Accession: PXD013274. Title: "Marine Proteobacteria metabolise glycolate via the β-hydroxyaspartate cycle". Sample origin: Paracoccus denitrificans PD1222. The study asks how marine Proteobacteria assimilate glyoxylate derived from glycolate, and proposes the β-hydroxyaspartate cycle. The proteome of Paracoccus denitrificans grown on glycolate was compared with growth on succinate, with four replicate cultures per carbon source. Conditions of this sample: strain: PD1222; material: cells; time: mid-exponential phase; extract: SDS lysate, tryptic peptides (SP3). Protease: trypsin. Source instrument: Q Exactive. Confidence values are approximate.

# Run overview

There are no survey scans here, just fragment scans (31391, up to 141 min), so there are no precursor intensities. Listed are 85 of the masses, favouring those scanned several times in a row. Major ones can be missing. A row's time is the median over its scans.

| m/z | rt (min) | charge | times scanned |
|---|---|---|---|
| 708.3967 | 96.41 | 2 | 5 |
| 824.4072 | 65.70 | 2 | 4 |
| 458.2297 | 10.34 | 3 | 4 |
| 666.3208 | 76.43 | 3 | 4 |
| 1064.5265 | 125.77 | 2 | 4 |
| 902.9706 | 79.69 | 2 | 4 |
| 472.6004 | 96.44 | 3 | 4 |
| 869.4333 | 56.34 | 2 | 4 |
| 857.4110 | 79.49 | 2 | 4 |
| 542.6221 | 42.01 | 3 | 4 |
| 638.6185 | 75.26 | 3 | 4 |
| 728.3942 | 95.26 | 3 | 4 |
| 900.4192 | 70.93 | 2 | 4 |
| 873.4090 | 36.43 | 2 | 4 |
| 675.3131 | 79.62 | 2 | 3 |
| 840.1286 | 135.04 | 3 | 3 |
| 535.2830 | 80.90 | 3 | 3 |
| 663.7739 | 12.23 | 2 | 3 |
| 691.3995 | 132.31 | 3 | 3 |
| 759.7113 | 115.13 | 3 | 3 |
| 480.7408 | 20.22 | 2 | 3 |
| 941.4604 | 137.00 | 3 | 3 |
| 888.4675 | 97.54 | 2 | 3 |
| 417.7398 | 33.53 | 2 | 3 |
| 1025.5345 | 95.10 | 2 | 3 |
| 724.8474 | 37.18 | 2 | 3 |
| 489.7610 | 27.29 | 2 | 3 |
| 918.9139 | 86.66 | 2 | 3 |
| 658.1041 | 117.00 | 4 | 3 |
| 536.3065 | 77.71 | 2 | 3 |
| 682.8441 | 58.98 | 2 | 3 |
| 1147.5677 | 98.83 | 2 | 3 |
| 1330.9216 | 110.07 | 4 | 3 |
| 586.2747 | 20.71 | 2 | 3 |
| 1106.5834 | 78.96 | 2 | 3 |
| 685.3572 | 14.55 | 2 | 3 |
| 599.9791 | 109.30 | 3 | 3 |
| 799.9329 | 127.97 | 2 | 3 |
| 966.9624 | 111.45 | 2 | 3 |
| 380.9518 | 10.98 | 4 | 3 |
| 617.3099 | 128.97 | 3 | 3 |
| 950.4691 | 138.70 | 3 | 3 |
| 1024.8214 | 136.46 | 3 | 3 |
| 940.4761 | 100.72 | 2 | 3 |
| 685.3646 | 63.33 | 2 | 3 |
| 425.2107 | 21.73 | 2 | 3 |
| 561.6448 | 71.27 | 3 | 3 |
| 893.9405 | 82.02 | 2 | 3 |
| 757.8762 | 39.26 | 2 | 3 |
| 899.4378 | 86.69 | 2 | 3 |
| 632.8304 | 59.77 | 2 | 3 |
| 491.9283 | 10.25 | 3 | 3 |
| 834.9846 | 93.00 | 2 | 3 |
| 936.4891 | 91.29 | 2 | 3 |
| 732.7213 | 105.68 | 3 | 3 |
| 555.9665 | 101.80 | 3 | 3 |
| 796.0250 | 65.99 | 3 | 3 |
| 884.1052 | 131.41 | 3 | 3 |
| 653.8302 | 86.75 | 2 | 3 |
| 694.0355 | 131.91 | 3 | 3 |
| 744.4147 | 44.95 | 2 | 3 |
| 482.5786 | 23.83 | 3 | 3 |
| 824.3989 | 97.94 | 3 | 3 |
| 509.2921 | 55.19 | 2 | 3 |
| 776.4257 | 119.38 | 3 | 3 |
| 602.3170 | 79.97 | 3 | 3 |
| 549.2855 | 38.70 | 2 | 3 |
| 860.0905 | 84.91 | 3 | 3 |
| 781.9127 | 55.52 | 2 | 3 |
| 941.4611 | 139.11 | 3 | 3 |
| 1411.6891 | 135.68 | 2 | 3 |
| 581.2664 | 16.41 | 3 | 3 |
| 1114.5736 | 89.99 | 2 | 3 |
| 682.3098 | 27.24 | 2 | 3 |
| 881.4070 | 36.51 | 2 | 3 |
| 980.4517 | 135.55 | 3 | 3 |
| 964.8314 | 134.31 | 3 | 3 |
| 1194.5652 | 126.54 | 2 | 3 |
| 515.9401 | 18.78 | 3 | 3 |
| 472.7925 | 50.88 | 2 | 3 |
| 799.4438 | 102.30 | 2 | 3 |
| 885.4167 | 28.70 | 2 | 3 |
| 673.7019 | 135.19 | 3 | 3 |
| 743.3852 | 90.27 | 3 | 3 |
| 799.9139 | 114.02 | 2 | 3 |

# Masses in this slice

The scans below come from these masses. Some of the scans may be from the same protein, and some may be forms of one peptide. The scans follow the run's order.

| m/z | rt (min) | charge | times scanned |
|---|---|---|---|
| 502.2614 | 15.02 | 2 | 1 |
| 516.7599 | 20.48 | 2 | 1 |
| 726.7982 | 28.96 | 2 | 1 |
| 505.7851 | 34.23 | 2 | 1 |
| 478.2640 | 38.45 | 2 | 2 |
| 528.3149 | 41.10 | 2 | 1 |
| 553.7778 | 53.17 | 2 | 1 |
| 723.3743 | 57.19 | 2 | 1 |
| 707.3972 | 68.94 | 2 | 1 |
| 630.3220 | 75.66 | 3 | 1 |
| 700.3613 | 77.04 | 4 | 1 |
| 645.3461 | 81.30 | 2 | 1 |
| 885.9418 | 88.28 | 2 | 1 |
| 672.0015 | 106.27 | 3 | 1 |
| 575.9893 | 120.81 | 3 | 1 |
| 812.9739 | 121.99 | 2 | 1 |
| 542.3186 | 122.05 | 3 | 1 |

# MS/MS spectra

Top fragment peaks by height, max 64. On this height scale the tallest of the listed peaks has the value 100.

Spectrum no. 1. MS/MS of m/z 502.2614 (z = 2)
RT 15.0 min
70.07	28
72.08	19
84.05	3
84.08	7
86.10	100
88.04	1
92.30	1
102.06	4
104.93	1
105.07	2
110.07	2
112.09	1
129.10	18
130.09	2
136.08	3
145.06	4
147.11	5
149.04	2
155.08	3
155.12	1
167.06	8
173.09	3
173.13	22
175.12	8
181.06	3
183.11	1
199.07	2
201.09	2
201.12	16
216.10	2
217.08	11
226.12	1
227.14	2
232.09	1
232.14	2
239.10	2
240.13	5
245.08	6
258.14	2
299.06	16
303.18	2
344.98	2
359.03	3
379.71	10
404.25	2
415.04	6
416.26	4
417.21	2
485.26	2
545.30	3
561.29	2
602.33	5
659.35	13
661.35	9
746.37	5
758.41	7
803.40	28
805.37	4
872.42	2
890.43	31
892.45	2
Fragment matches:
y1: 175.12
y2: 232.14
y3: 303.18
y4: 416.26
y5: 545.30
y6: 602.33
y7: 659.35
y8: 746.37
y9: 803.40
y10: 890.43
b2: 201.12
b3: 258.14
y10-H2O: 872.42
b2-H2O: 183.11
b3-H2O: 240.13
a2: 173.13
int. SG: 145.06
int. SGS: 232.09
imm E-H2O: 84.05
imm L/I: 86.10
imm E: 102.06
imm R-NH3: 112.09
First choice: ISGSGGEIAGR [0.99]

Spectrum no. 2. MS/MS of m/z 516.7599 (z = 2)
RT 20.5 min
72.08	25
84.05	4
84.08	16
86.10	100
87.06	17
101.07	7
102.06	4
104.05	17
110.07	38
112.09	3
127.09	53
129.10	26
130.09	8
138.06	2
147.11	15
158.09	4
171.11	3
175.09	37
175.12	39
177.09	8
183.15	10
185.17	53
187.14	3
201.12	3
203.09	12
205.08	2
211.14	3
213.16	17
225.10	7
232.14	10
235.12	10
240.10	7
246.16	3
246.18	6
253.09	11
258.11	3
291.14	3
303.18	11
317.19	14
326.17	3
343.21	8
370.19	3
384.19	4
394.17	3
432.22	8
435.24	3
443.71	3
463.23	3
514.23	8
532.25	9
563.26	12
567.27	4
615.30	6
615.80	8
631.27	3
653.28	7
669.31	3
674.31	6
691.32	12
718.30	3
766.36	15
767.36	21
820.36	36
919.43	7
Fragment matches:
y1: 175.12
y2: 246.16
y3: 317.19
y4: 432.22
y5: 563.26
y6: 691.32
y7: 820.36
y8: 919.43
b2: 213.16
y1-NH3: 158.09
a2: 185.17
int. EQ-H2O: 240.10
int. EQ: 258.11
imm V: 72.08
imm E-H2O: 84.05
imm L/I: 86.10
imm Q: 101.07
imm E: 102.06
imm M: 104.05
imm R-NH3: 112.09
First choice: IVEQMDAAR [0.99]

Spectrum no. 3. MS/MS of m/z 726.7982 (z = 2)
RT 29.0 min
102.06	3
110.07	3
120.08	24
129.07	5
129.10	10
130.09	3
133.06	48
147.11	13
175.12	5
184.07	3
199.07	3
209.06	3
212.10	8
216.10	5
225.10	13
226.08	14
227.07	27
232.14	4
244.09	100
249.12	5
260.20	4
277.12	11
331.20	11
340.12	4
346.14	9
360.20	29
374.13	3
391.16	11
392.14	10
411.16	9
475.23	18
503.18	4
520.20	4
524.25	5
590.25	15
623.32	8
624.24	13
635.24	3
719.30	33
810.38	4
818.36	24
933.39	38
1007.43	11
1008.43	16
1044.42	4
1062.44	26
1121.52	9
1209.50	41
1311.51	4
Fragment matches:
y1: 175.12
y2: 232.14
y3: 360.20
y4: 475.23
y5: 590.25
y6: 719.30
y7: 818.36
y8: 933.39
y10: 1209.50
b2: 244.09
b3: 391.16
b4: 520.20
b5: 635.24
y9-H2O: 1044.42
b2-H2O: 226.08
b2-NH3: 227.07
b3-NH3: 374.13
b4-NH3: 503.18
a2: 216.10
int. FE-CO: 249.12
int. FE: 277.12
int. FED: 392.14
imm E: 102.06
imm F: 120.08
First choice: DQFEDVEDDQGR [0.99]

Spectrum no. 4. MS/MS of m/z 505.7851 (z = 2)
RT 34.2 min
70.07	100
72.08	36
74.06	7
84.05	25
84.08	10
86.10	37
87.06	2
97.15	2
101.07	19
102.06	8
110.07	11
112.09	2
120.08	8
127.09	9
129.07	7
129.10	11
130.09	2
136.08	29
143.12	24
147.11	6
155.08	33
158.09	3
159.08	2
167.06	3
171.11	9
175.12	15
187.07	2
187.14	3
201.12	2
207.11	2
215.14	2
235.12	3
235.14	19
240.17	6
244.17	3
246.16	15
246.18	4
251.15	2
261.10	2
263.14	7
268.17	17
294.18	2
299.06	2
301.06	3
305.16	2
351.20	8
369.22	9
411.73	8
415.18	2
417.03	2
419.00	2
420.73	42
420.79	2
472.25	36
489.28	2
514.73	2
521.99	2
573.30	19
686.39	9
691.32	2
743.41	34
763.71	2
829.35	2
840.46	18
Fragment matches:
y1: 175.12
y2: 246.16
y4: 472.25
y5: 573.30
y6: 686.39
y7: 743.41
y8: 840.46
y8²⁺: 420.73
b2: 171.11
b3: 268.17
y1-NH3: 158.09
y8-H2O²⁺: 411.73
a2: 143.12
a3: 240.17
int. PG-CO: 127.09
int. PG: 155.08
int. LT-CO: 187.14
int. LT: 215.14
int. PGLT: 369.22
imm P: 70.07
imm V: 72.08
imm T: 74.06
imm E-H2O: 84.05
imm L/I: 86.10
imm E: 102.06
imm R-NH3: 112.09
First choice: AVPGLTPEAR [0.99]

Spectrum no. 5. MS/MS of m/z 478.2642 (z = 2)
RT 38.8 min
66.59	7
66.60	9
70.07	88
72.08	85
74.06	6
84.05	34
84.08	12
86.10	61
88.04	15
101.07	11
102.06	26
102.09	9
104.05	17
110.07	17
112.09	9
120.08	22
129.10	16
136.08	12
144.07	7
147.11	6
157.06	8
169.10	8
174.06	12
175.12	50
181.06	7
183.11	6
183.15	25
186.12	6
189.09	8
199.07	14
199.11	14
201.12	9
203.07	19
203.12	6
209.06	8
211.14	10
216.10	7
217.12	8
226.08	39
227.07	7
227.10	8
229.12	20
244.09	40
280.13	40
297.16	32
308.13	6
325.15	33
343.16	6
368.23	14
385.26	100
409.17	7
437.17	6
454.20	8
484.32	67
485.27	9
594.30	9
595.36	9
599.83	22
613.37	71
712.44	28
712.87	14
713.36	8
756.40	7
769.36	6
Fragment matches:
y1: 175.12
y3: 385.26
y4: 484.32
y5: 613.37
y6: 712.44
b2: 244.09
b3: 343.16
y3-NH3: 368.23
y5-H2O: 595.36
b2-H2O: 226.08
b2-NH3: 227.07
b3-H2O: 325.15
b4-H2O: 454.20
a1: 102.06
a2: 216.10
int. PL-CO: 183.15
int. VE-CO: 201.12
int. PL: 211.14
int. VE: 229.12
imm P: 70.07
imm V: 72.08
imm E-H2O: 84.05
imm L/I: 86.10
imm R-NH3: 112.09
First choice: ENVEVPLR [0.99]

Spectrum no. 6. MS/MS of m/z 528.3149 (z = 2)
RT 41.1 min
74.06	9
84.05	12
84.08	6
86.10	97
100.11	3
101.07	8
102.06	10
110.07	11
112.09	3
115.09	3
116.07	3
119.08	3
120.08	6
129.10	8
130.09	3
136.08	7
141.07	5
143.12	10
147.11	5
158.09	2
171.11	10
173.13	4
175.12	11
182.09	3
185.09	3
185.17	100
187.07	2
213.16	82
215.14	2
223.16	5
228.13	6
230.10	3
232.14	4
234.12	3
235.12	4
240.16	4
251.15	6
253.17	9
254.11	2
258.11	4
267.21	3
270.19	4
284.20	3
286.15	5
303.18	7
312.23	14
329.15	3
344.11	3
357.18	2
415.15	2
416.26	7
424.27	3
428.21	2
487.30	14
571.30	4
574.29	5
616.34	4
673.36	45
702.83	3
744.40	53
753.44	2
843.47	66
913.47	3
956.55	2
Fragment matches:
y1: 175.12
y2: 232.14
y3: 303.18
y4: 416.26
y5: 487.30
y6: 616.34
y7: 673.36
y8: 744.40
y9: 843.47
y10: 956.55
b2: 213.16
b3: 312.23
y1-NH3: 158.09
y3-NH3: 286.15
a2: 185.17
int. VA-CO: 143.12
int. VA: 171.11
int. GE: 187.07
int. VAG: 228.13
int. AGE: 258.11
int. IVA: 284.20
int. AGEA: 329.15
int. VAGE: 357.18
imm E-H2O: 84.05
imm L/I: 86.10
imm E: 102.06
imm R-NH3: 112.09
First choice: VIVAGEAIAGR [0.99]
Apparently also in the isolation window: LRPGM(+15.99)LESTTQPC(+57.02)PHC(+57.02)HGTGLIR, 5+, precursor 527.66. Ions: b2 270.19, b4 424.27, b5 571.30, y7 753.44, y8 913.47

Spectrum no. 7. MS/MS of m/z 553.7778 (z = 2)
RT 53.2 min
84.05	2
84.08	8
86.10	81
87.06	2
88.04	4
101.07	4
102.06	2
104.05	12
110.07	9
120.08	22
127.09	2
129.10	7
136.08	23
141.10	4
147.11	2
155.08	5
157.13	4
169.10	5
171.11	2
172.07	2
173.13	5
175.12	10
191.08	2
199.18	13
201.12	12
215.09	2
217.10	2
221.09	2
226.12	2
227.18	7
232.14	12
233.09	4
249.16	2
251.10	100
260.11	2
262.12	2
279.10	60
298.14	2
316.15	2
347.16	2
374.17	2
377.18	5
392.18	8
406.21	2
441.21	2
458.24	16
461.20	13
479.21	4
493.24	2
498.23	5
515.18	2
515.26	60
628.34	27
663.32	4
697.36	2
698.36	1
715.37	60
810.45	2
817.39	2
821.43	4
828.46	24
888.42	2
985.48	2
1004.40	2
Fragment matches:
y1: 175.12
y2: 232.14
y4: 458.24
y5: 515.26
y6: 628.34
y7: 715.37
y8: 828.46
b2: 279.10
b3: 392.18
b4: 479.21
y4-NH3: 441.21
y5-NH3: 498.23
y7-H2O: 697.36
y8-H2O: 810.45
b3-H2O: 374.17
b4-H2O: 461.20
a1: 88.04
a2: 251.10
int. GP-CO: 127.09
int. GP: 155.08
int. LG: 171.11
int. LS-CO: 173.13
int. LS: 201.12
imm E-H2O: 84.05
imm L/I: 86.10
imm E: 102.06
imm Y: 136.08
First choice: DYLSLGPEGR [0.99]

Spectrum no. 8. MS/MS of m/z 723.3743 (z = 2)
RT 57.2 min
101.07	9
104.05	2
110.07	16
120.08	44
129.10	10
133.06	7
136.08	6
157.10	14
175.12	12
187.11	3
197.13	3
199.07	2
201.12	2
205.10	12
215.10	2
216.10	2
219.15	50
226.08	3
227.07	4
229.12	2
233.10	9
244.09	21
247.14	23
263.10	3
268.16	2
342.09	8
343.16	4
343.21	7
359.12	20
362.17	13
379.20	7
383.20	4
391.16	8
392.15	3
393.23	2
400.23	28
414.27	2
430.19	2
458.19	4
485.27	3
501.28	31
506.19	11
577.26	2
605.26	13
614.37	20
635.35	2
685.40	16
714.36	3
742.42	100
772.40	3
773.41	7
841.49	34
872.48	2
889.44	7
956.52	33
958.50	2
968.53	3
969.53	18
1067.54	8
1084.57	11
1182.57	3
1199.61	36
Fragment matches:
y1: 175.12
y3: 343.21
y4: 400.23
y5: 501.28
y6: 614.37
y7: 685.40
y8: 742.42
y9: 841.49
y10: 956.52
y11: 1084.57
y12: 1199.61
b2: 247.14
b3: 362.17
b5: 605.26
y4-NH3: 383.20
y11-NH3: 1067.54
b12-H2O: 1182.57
a2: 219.15
a5: 577.26
int. VG-CO: 129.10
int. VG: 157.10
int. DV-CO: 187.11
int. DV: 215.10
int. DQ-CO: 216.10
int. DQ: 244.09
int. FD: 263.10
int. QDV: 343.16
int. DQD: 359.12
int. FDQ: 391.16
int. DQDV: 458.19
int. FDQD: 506.19
imm Q: 101.07
imm F: 120.08
First choice: VFDQDVGALTGPAR [0.99]

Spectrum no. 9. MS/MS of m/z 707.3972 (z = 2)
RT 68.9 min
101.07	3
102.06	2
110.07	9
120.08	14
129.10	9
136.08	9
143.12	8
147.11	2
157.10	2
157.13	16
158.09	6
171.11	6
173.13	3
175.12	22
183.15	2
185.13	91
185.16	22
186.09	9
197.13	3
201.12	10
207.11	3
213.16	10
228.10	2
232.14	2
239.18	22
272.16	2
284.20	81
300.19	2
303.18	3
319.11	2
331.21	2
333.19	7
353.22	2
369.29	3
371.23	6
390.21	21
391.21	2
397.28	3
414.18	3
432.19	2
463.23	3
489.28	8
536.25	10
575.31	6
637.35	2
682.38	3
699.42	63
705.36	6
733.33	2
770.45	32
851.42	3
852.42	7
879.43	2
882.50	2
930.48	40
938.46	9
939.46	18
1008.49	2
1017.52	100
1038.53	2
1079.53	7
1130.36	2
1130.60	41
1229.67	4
Fragment matches:
y1: 175.12
y2: 303.18
y3: 390.21
y4: 489.28
y6: 699.42
y7: 770.45
y8: 930.48
y9: 1017.52
y10: 1130.60
y11: 1229.67
b2: 185.13
b3: 284.20
b4: 397.28
y1-NH3: 158.09
y6-NH3: 682.38
a2: 157.13
a4: 369.29
int. AV-CO: 143.12
int. AV: 171.11
int. IS-CO: 173.13
int. VI-CO: 185.16
int. IS: 201.12
int. VI: 213.16
int. VIS: 300.19
int. SC(+57.02)A: 319.11
int. AVIS: 371.23
int. ISC(+57.02)A: 432.19
imm Q: 101.07
First choice: LAVISC(+57.02)APLVSQR [0.99]

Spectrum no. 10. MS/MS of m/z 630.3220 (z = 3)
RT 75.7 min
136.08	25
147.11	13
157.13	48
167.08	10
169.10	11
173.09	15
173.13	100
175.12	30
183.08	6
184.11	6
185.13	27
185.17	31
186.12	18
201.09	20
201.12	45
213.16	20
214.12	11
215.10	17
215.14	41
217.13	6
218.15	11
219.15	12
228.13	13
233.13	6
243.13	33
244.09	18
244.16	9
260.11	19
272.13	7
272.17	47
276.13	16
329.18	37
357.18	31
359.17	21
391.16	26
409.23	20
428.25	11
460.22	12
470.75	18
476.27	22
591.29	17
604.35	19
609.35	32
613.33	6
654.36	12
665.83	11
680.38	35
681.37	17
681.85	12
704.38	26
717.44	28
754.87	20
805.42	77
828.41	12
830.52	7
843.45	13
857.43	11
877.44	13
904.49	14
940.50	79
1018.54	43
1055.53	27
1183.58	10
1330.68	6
Fragment matches:
y1: 175.12
y2: 272.17
y3: 409.23
y5: 609.35
y6: 680.38
y7: 843.45
y8: 940.50
y8²⁺: 470.75
y9: 1055.53
y10: 1183.58
y11²⁺: 665.83
b2: 201.12
b3: 329.18
b4: 460.22
a2: 173.13
int. VQM: 359.17
int. FQD: 391.16
imm Y: 136.08
First choice: TVQMVFQDPYASLHPR [0.90]

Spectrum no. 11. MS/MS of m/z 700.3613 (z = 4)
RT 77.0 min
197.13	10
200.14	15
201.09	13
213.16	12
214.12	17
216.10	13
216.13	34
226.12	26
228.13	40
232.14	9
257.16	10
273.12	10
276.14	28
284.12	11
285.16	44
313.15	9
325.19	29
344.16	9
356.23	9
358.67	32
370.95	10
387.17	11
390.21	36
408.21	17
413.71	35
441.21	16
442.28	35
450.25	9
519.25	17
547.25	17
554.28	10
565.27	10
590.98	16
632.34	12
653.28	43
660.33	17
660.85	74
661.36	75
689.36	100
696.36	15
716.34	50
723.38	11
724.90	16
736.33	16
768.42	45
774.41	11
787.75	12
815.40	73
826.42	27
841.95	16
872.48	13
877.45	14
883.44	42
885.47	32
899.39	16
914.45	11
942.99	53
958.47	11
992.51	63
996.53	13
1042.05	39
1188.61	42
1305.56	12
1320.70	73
Fragment matches:
y2: 232.14
y4: 390.21
y5: 519.25
y6: 632.34
y7: 689.36
y8: 826.42
y8²⁺: 413.71
y9: 883.44
y10: 996.53
y13: 1320.70
y13²⁺: 660.85
y14²⁺: 724.90
y15²⁺: 768.42
y16²⁺: 841.95
y17²⁺: 885.47
y18²⁺: 942.99
y19²⁺: 992.51
y20²⁺: 1042.05
y25³⁺: 877.45
b3: 226.12
b4: 313.15
b5: 441.21
b7: 716.34
b8: 815.40
y11-NH3²⁺: 554.28
a4: 285.16
int. PV: 197.13
int. QV-CO: 200.14
int. EA: 201.09
int. SQ: 216.10
int. SK: 216.13
int. QV: 228.13
int. GSQ: 273.12
int. QF: 276.14
int. PVQ: 325.19
int. AGSQ: 344.16
y13²⁺+i: 661.36
First choice: PAGSQFQVVDSFSKPVQLGHGLEASGR [0.99]

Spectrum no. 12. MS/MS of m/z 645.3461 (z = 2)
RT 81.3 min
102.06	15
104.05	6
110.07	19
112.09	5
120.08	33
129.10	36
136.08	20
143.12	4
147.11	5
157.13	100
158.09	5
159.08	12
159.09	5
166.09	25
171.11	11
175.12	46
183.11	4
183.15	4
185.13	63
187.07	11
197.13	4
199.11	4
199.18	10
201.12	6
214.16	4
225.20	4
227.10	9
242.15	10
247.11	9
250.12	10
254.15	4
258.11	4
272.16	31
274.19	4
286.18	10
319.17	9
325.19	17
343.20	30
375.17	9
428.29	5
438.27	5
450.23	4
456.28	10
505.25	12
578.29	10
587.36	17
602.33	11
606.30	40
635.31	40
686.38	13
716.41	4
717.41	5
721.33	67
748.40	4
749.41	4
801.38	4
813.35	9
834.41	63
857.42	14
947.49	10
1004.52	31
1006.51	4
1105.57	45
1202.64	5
Fragment matches:
y1: 175.12
y3: 319.17
y4: 505.25
y5: 606.30
y6: 721.33
y7: 834.41
y8: 947.49
y9: 1004.52
y10: 1105.57
b2: 185.13
b3: 286.18
b4: 343.20
b5: 456.28
y1-NH3: 158.09
b4-H2O: 325.19
b5-H2O: 438.27
a2: 157.13
a5: 428.29
int. GL-CO: 143.12
int. TG: 159.08
int. GL: 171.11
int. ITG-H2O: 254.15
int. ITG: 272.16
imm R-NH3: 112.09
imm W: 159.09
First choice: AITGLIDTWSGR [0.99]

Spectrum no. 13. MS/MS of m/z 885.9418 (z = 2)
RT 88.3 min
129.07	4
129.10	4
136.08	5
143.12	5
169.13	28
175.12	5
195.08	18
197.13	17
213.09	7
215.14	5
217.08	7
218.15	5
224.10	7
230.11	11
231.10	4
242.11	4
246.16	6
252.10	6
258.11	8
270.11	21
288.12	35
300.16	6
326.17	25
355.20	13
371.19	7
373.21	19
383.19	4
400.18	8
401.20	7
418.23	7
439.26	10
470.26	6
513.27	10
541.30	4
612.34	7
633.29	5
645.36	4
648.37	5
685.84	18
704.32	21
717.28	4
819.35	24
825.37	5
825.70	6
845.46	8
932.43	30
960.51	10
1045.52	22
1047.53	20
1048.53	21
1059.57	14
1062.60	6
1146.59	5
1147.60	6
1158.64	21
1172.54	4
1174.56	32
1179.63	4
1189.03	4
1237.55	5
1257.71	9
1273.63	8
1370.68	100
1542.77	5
Fragment matches:
y1: 175.12
y2: 246.16
y5: 633.29
y6: 704.32
y7: 819.35
y8: 932.43
y9: 1045.52
y10: 1174.56
y11: 1273.63
y12: 1370.68
y12²⁺: 685.84
b2: 231.10
b3: 288.12
b4: 401.20
b2-H2O: 213.09
b3-H2O: 270.11
b4-H2O: 383.19
a4: 373.21
int. PV-CO: 169.13
int. PV: 197.13
int. IDA: 300.16
int. PVE: 326.17
int. LPVE: 439.26
First choice: ETGLPVEIIDAEEEAR [0.99]

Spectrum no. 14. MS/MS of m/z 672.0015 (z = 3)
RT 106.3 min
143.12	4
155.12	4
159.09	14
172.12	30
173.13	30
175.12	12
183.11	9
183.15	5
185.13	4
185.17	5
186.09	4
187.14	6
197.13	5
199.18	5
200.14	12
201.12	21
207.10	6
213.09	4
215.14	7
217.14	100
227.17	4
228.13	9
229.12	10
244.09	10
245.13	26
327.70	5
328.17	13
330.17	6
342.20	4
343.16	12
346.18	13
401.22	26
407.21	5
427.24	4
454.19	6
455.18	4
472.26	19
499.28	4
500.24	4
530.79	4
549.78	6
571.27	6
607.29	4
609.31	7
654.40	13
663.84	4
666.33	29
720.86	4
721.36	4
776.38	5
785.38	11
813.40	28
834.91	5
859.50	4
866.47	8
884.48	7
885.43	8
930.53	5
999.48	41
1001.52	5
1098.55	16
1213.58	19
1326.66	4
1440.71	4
Fragment matches:
y1: 175.12
y3: 401.22
y4: 472.26
y5: 609.31
y6: 666.33
y7: 813.40
y7²⁺: 407.21
y8: 999.48
y8²⁺: 500.24
y9: 1098.55
y9²⁺: 549.78
y10: 1213.58
y10²⁺: 607.29
y11: 1326.66
y11²⁺: 663.84
y12: 1440.71
y12²⁺: 720.86
y13²⁺: 785.38
y14²⁺: 834.91
y15²⁺: 885.43
b2: 245.13
b3: 346.18
y13-H2O²⁺: 776.38
b3-H2O: 328.17
b4-H2O: 427.24
a2: 217.14
int. TV-CO: 173.13
int. TV-H2O: 183.11
int. LT-CO: 187.14
int. LT-H2O: 197.13
int. NL-CO: 200.14
int. TV: 201.12
int. LT: 215.14
int. NL: 228.13
int. VE: 229.12
int. EN: 244.09
int. TVE: 330.17
int. VEN: 343.16
imm W: 159.09
y12²⁺+i: 721.36
First choice: MLTVENLDVWFGHAPER [0.99]

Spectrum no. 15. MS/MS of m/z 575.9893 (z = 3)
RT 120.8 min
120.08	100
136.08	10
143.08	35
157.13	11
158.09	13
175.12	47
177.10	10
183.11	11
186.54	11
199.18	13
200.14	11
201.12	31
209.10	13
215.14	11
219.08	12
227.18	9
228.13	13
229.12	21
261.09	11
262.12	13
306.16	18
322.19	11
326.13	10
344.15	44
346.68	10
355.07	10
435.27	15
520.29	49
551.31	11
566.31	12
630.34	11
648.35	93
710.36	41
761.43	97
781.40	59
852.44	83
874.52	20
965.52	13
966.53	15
Fragment matches:
y1: 175.12
y2: 306.16
y4: 520.29
y5: 648.35
y6: 761.43
y7: 874.52
b2: 209.10
b3: 322.19
b4: 435.27
b5: 566.31
b7: 710.36
b8: 781.40
b9: 852.44
b10: 965.52
y1-NH3: 158.09
y5-H2O: 630.34
b7-H2O²⁺: 346.68
int. AA: 143.08
int. LI-CO: 199.18
int. TL: 215.14
int. MS: 219.08
int. LI: 227.18
b10+i: 966.53
First choice: HALIMSGAAILQTLMR [0.99]

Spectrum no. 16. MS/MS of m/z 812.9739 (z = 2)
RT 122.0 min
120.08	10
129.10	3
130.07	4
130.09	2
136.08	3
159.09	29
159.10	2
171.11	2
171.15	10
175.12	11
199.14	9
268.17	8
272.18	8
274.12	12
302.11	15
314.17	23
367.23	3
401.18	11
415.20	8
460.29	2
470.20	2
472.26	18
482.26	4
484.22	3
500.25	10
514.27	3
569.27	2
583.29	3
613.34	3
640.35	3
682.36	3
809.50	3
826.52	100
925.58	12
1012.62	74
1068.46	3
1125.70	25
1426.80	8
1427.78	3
Fragment matches:
y1: 175.12
y4: 460.29
y8: 826.52
y9: 925.58
y10: 1012.62
y11: 1125.70
y13: 1426.80
b2: 199.14
b3: 314.17
b4: 500.25
b5: 613.34
b6-H2O: 682.36
a2: 171.15
a4: 472.26
int. LG: 171.11
int. PLG: 268.17
int. DW-CO: 274.12
int. DW: 302.11
int. VPLG: 367.23
int. VDW: 401.18
int. DWI: 415.20
int. VDWI: 514.27
imm W: 159.09
First choice: VVDWISVPLGVATLR [0.99]

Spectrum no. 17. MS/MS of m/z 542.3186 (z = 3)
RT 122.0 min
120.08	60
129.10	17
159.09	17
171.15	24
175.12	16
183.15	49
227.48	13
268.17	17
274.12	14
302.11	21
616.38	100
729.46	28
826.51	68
Fragment matches:
y1: 175.12
y6: 616.38
y7: 729.46
y8: 826.51
a2: 171.15
int. PLG: 268.17
int. DW-CO: 274.12
int. DW: 302.11
imm W: 159.09
First choice: VVDWISVPLGVATLR [0.90]

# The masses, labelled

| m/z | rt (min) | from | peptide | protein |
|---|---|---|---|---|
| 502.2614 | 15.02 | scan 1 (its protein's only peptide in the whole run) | ISGSGGEIAGR | ABC transporter related protein (A1BB27) (rests on one peptide) |
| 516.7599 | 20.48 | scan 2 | IVEQMDAAR | Glutathione import ATP-binding protein GsiA (A1B1G3) |
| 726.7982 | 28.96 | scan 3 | DQFEDVEDDQGR | Ppx/GppA phosphatase (A1B961) |
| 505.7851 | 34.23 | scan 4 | AVPGLTPEAR | ABC transporter related protein (A1B4G3) |
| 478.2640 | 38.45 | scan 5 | ENVEVPLR | ABC transporter related protein (A1B4G3) |
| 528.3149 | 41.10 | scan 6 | VIVAGEAIAGR | Glutathione import ATP-binding protein GsiA (A1B1G3) |
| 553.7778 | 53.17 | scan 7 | DYLSLGPEGR | Ppx/GppA phosphatase (A1B961) |
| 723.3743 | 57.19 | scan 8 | VFDQDVGALTGPAR | ABC transporter related protein (A1B4G3) |
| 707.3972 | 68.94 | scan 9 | LAVISC(+57.02)APLVSQR | Ppx/GppA phosphatase (A1B961) |
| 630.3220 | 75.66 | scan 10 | TVQMVFQDPYASLHPR | Glutathione import ATP-binding protein GsiA (A1B1G3) |
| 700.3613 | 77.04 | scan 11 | PAGSQFQVVDSFSKPVQLGHGLEASGR | Ppx/GppA phosphatase (A1B961) |
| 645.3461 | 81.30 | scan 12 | AITGLIDTWSGR | Glutathione import ATP-binding protein GsiA (A1B1G3) |
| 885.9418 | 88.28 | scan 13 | ETGLPVEIIDAEEEAR | Ppx/GppA phosphatase (A1B961) |
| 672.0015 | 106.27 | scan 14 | MLTVENLDVWFGHAPER | Glutathione import ATP-binding protein GsiA (A1B1G3) |
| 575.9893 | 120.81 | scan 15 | HALIMSGAAILQTLMR | Ppx/GppA phosphatase (A1B961) |
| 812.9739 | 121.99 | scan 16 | VVDWISVPLGVATLR | Ppx/GppA phosphatase (A1B961) |
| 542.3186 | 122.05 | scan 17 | VVDWISVPLGVATLR | Ppx/GppA phosphatase (A1B961) |

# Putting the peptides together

- Scans 2, 6, 10, 12 and 14: 5 peptides of Glutathione import ATP-binding protein GsiA (Pden_1252, A1B1G3). These scans cover residues 1-17, 50-72, 81-96 and 218-226 of its 251 residues.
- Scans 3, 7, 9, 11, 13, 15, 16 and 17: 7 peptides of Ppx/GppA phosphatase (Pden_3989, A1B961). These scans cover residues 48-74, 126-154, 204-230, 301-310 and 321-336 of its 374 residues.
- Scans 4, 5 and 8: 3 peptides of ABC transporter related protein (Pden_2316, A1B4G3). These scans cover residues 64-77 and 101-118 of its 258 residues.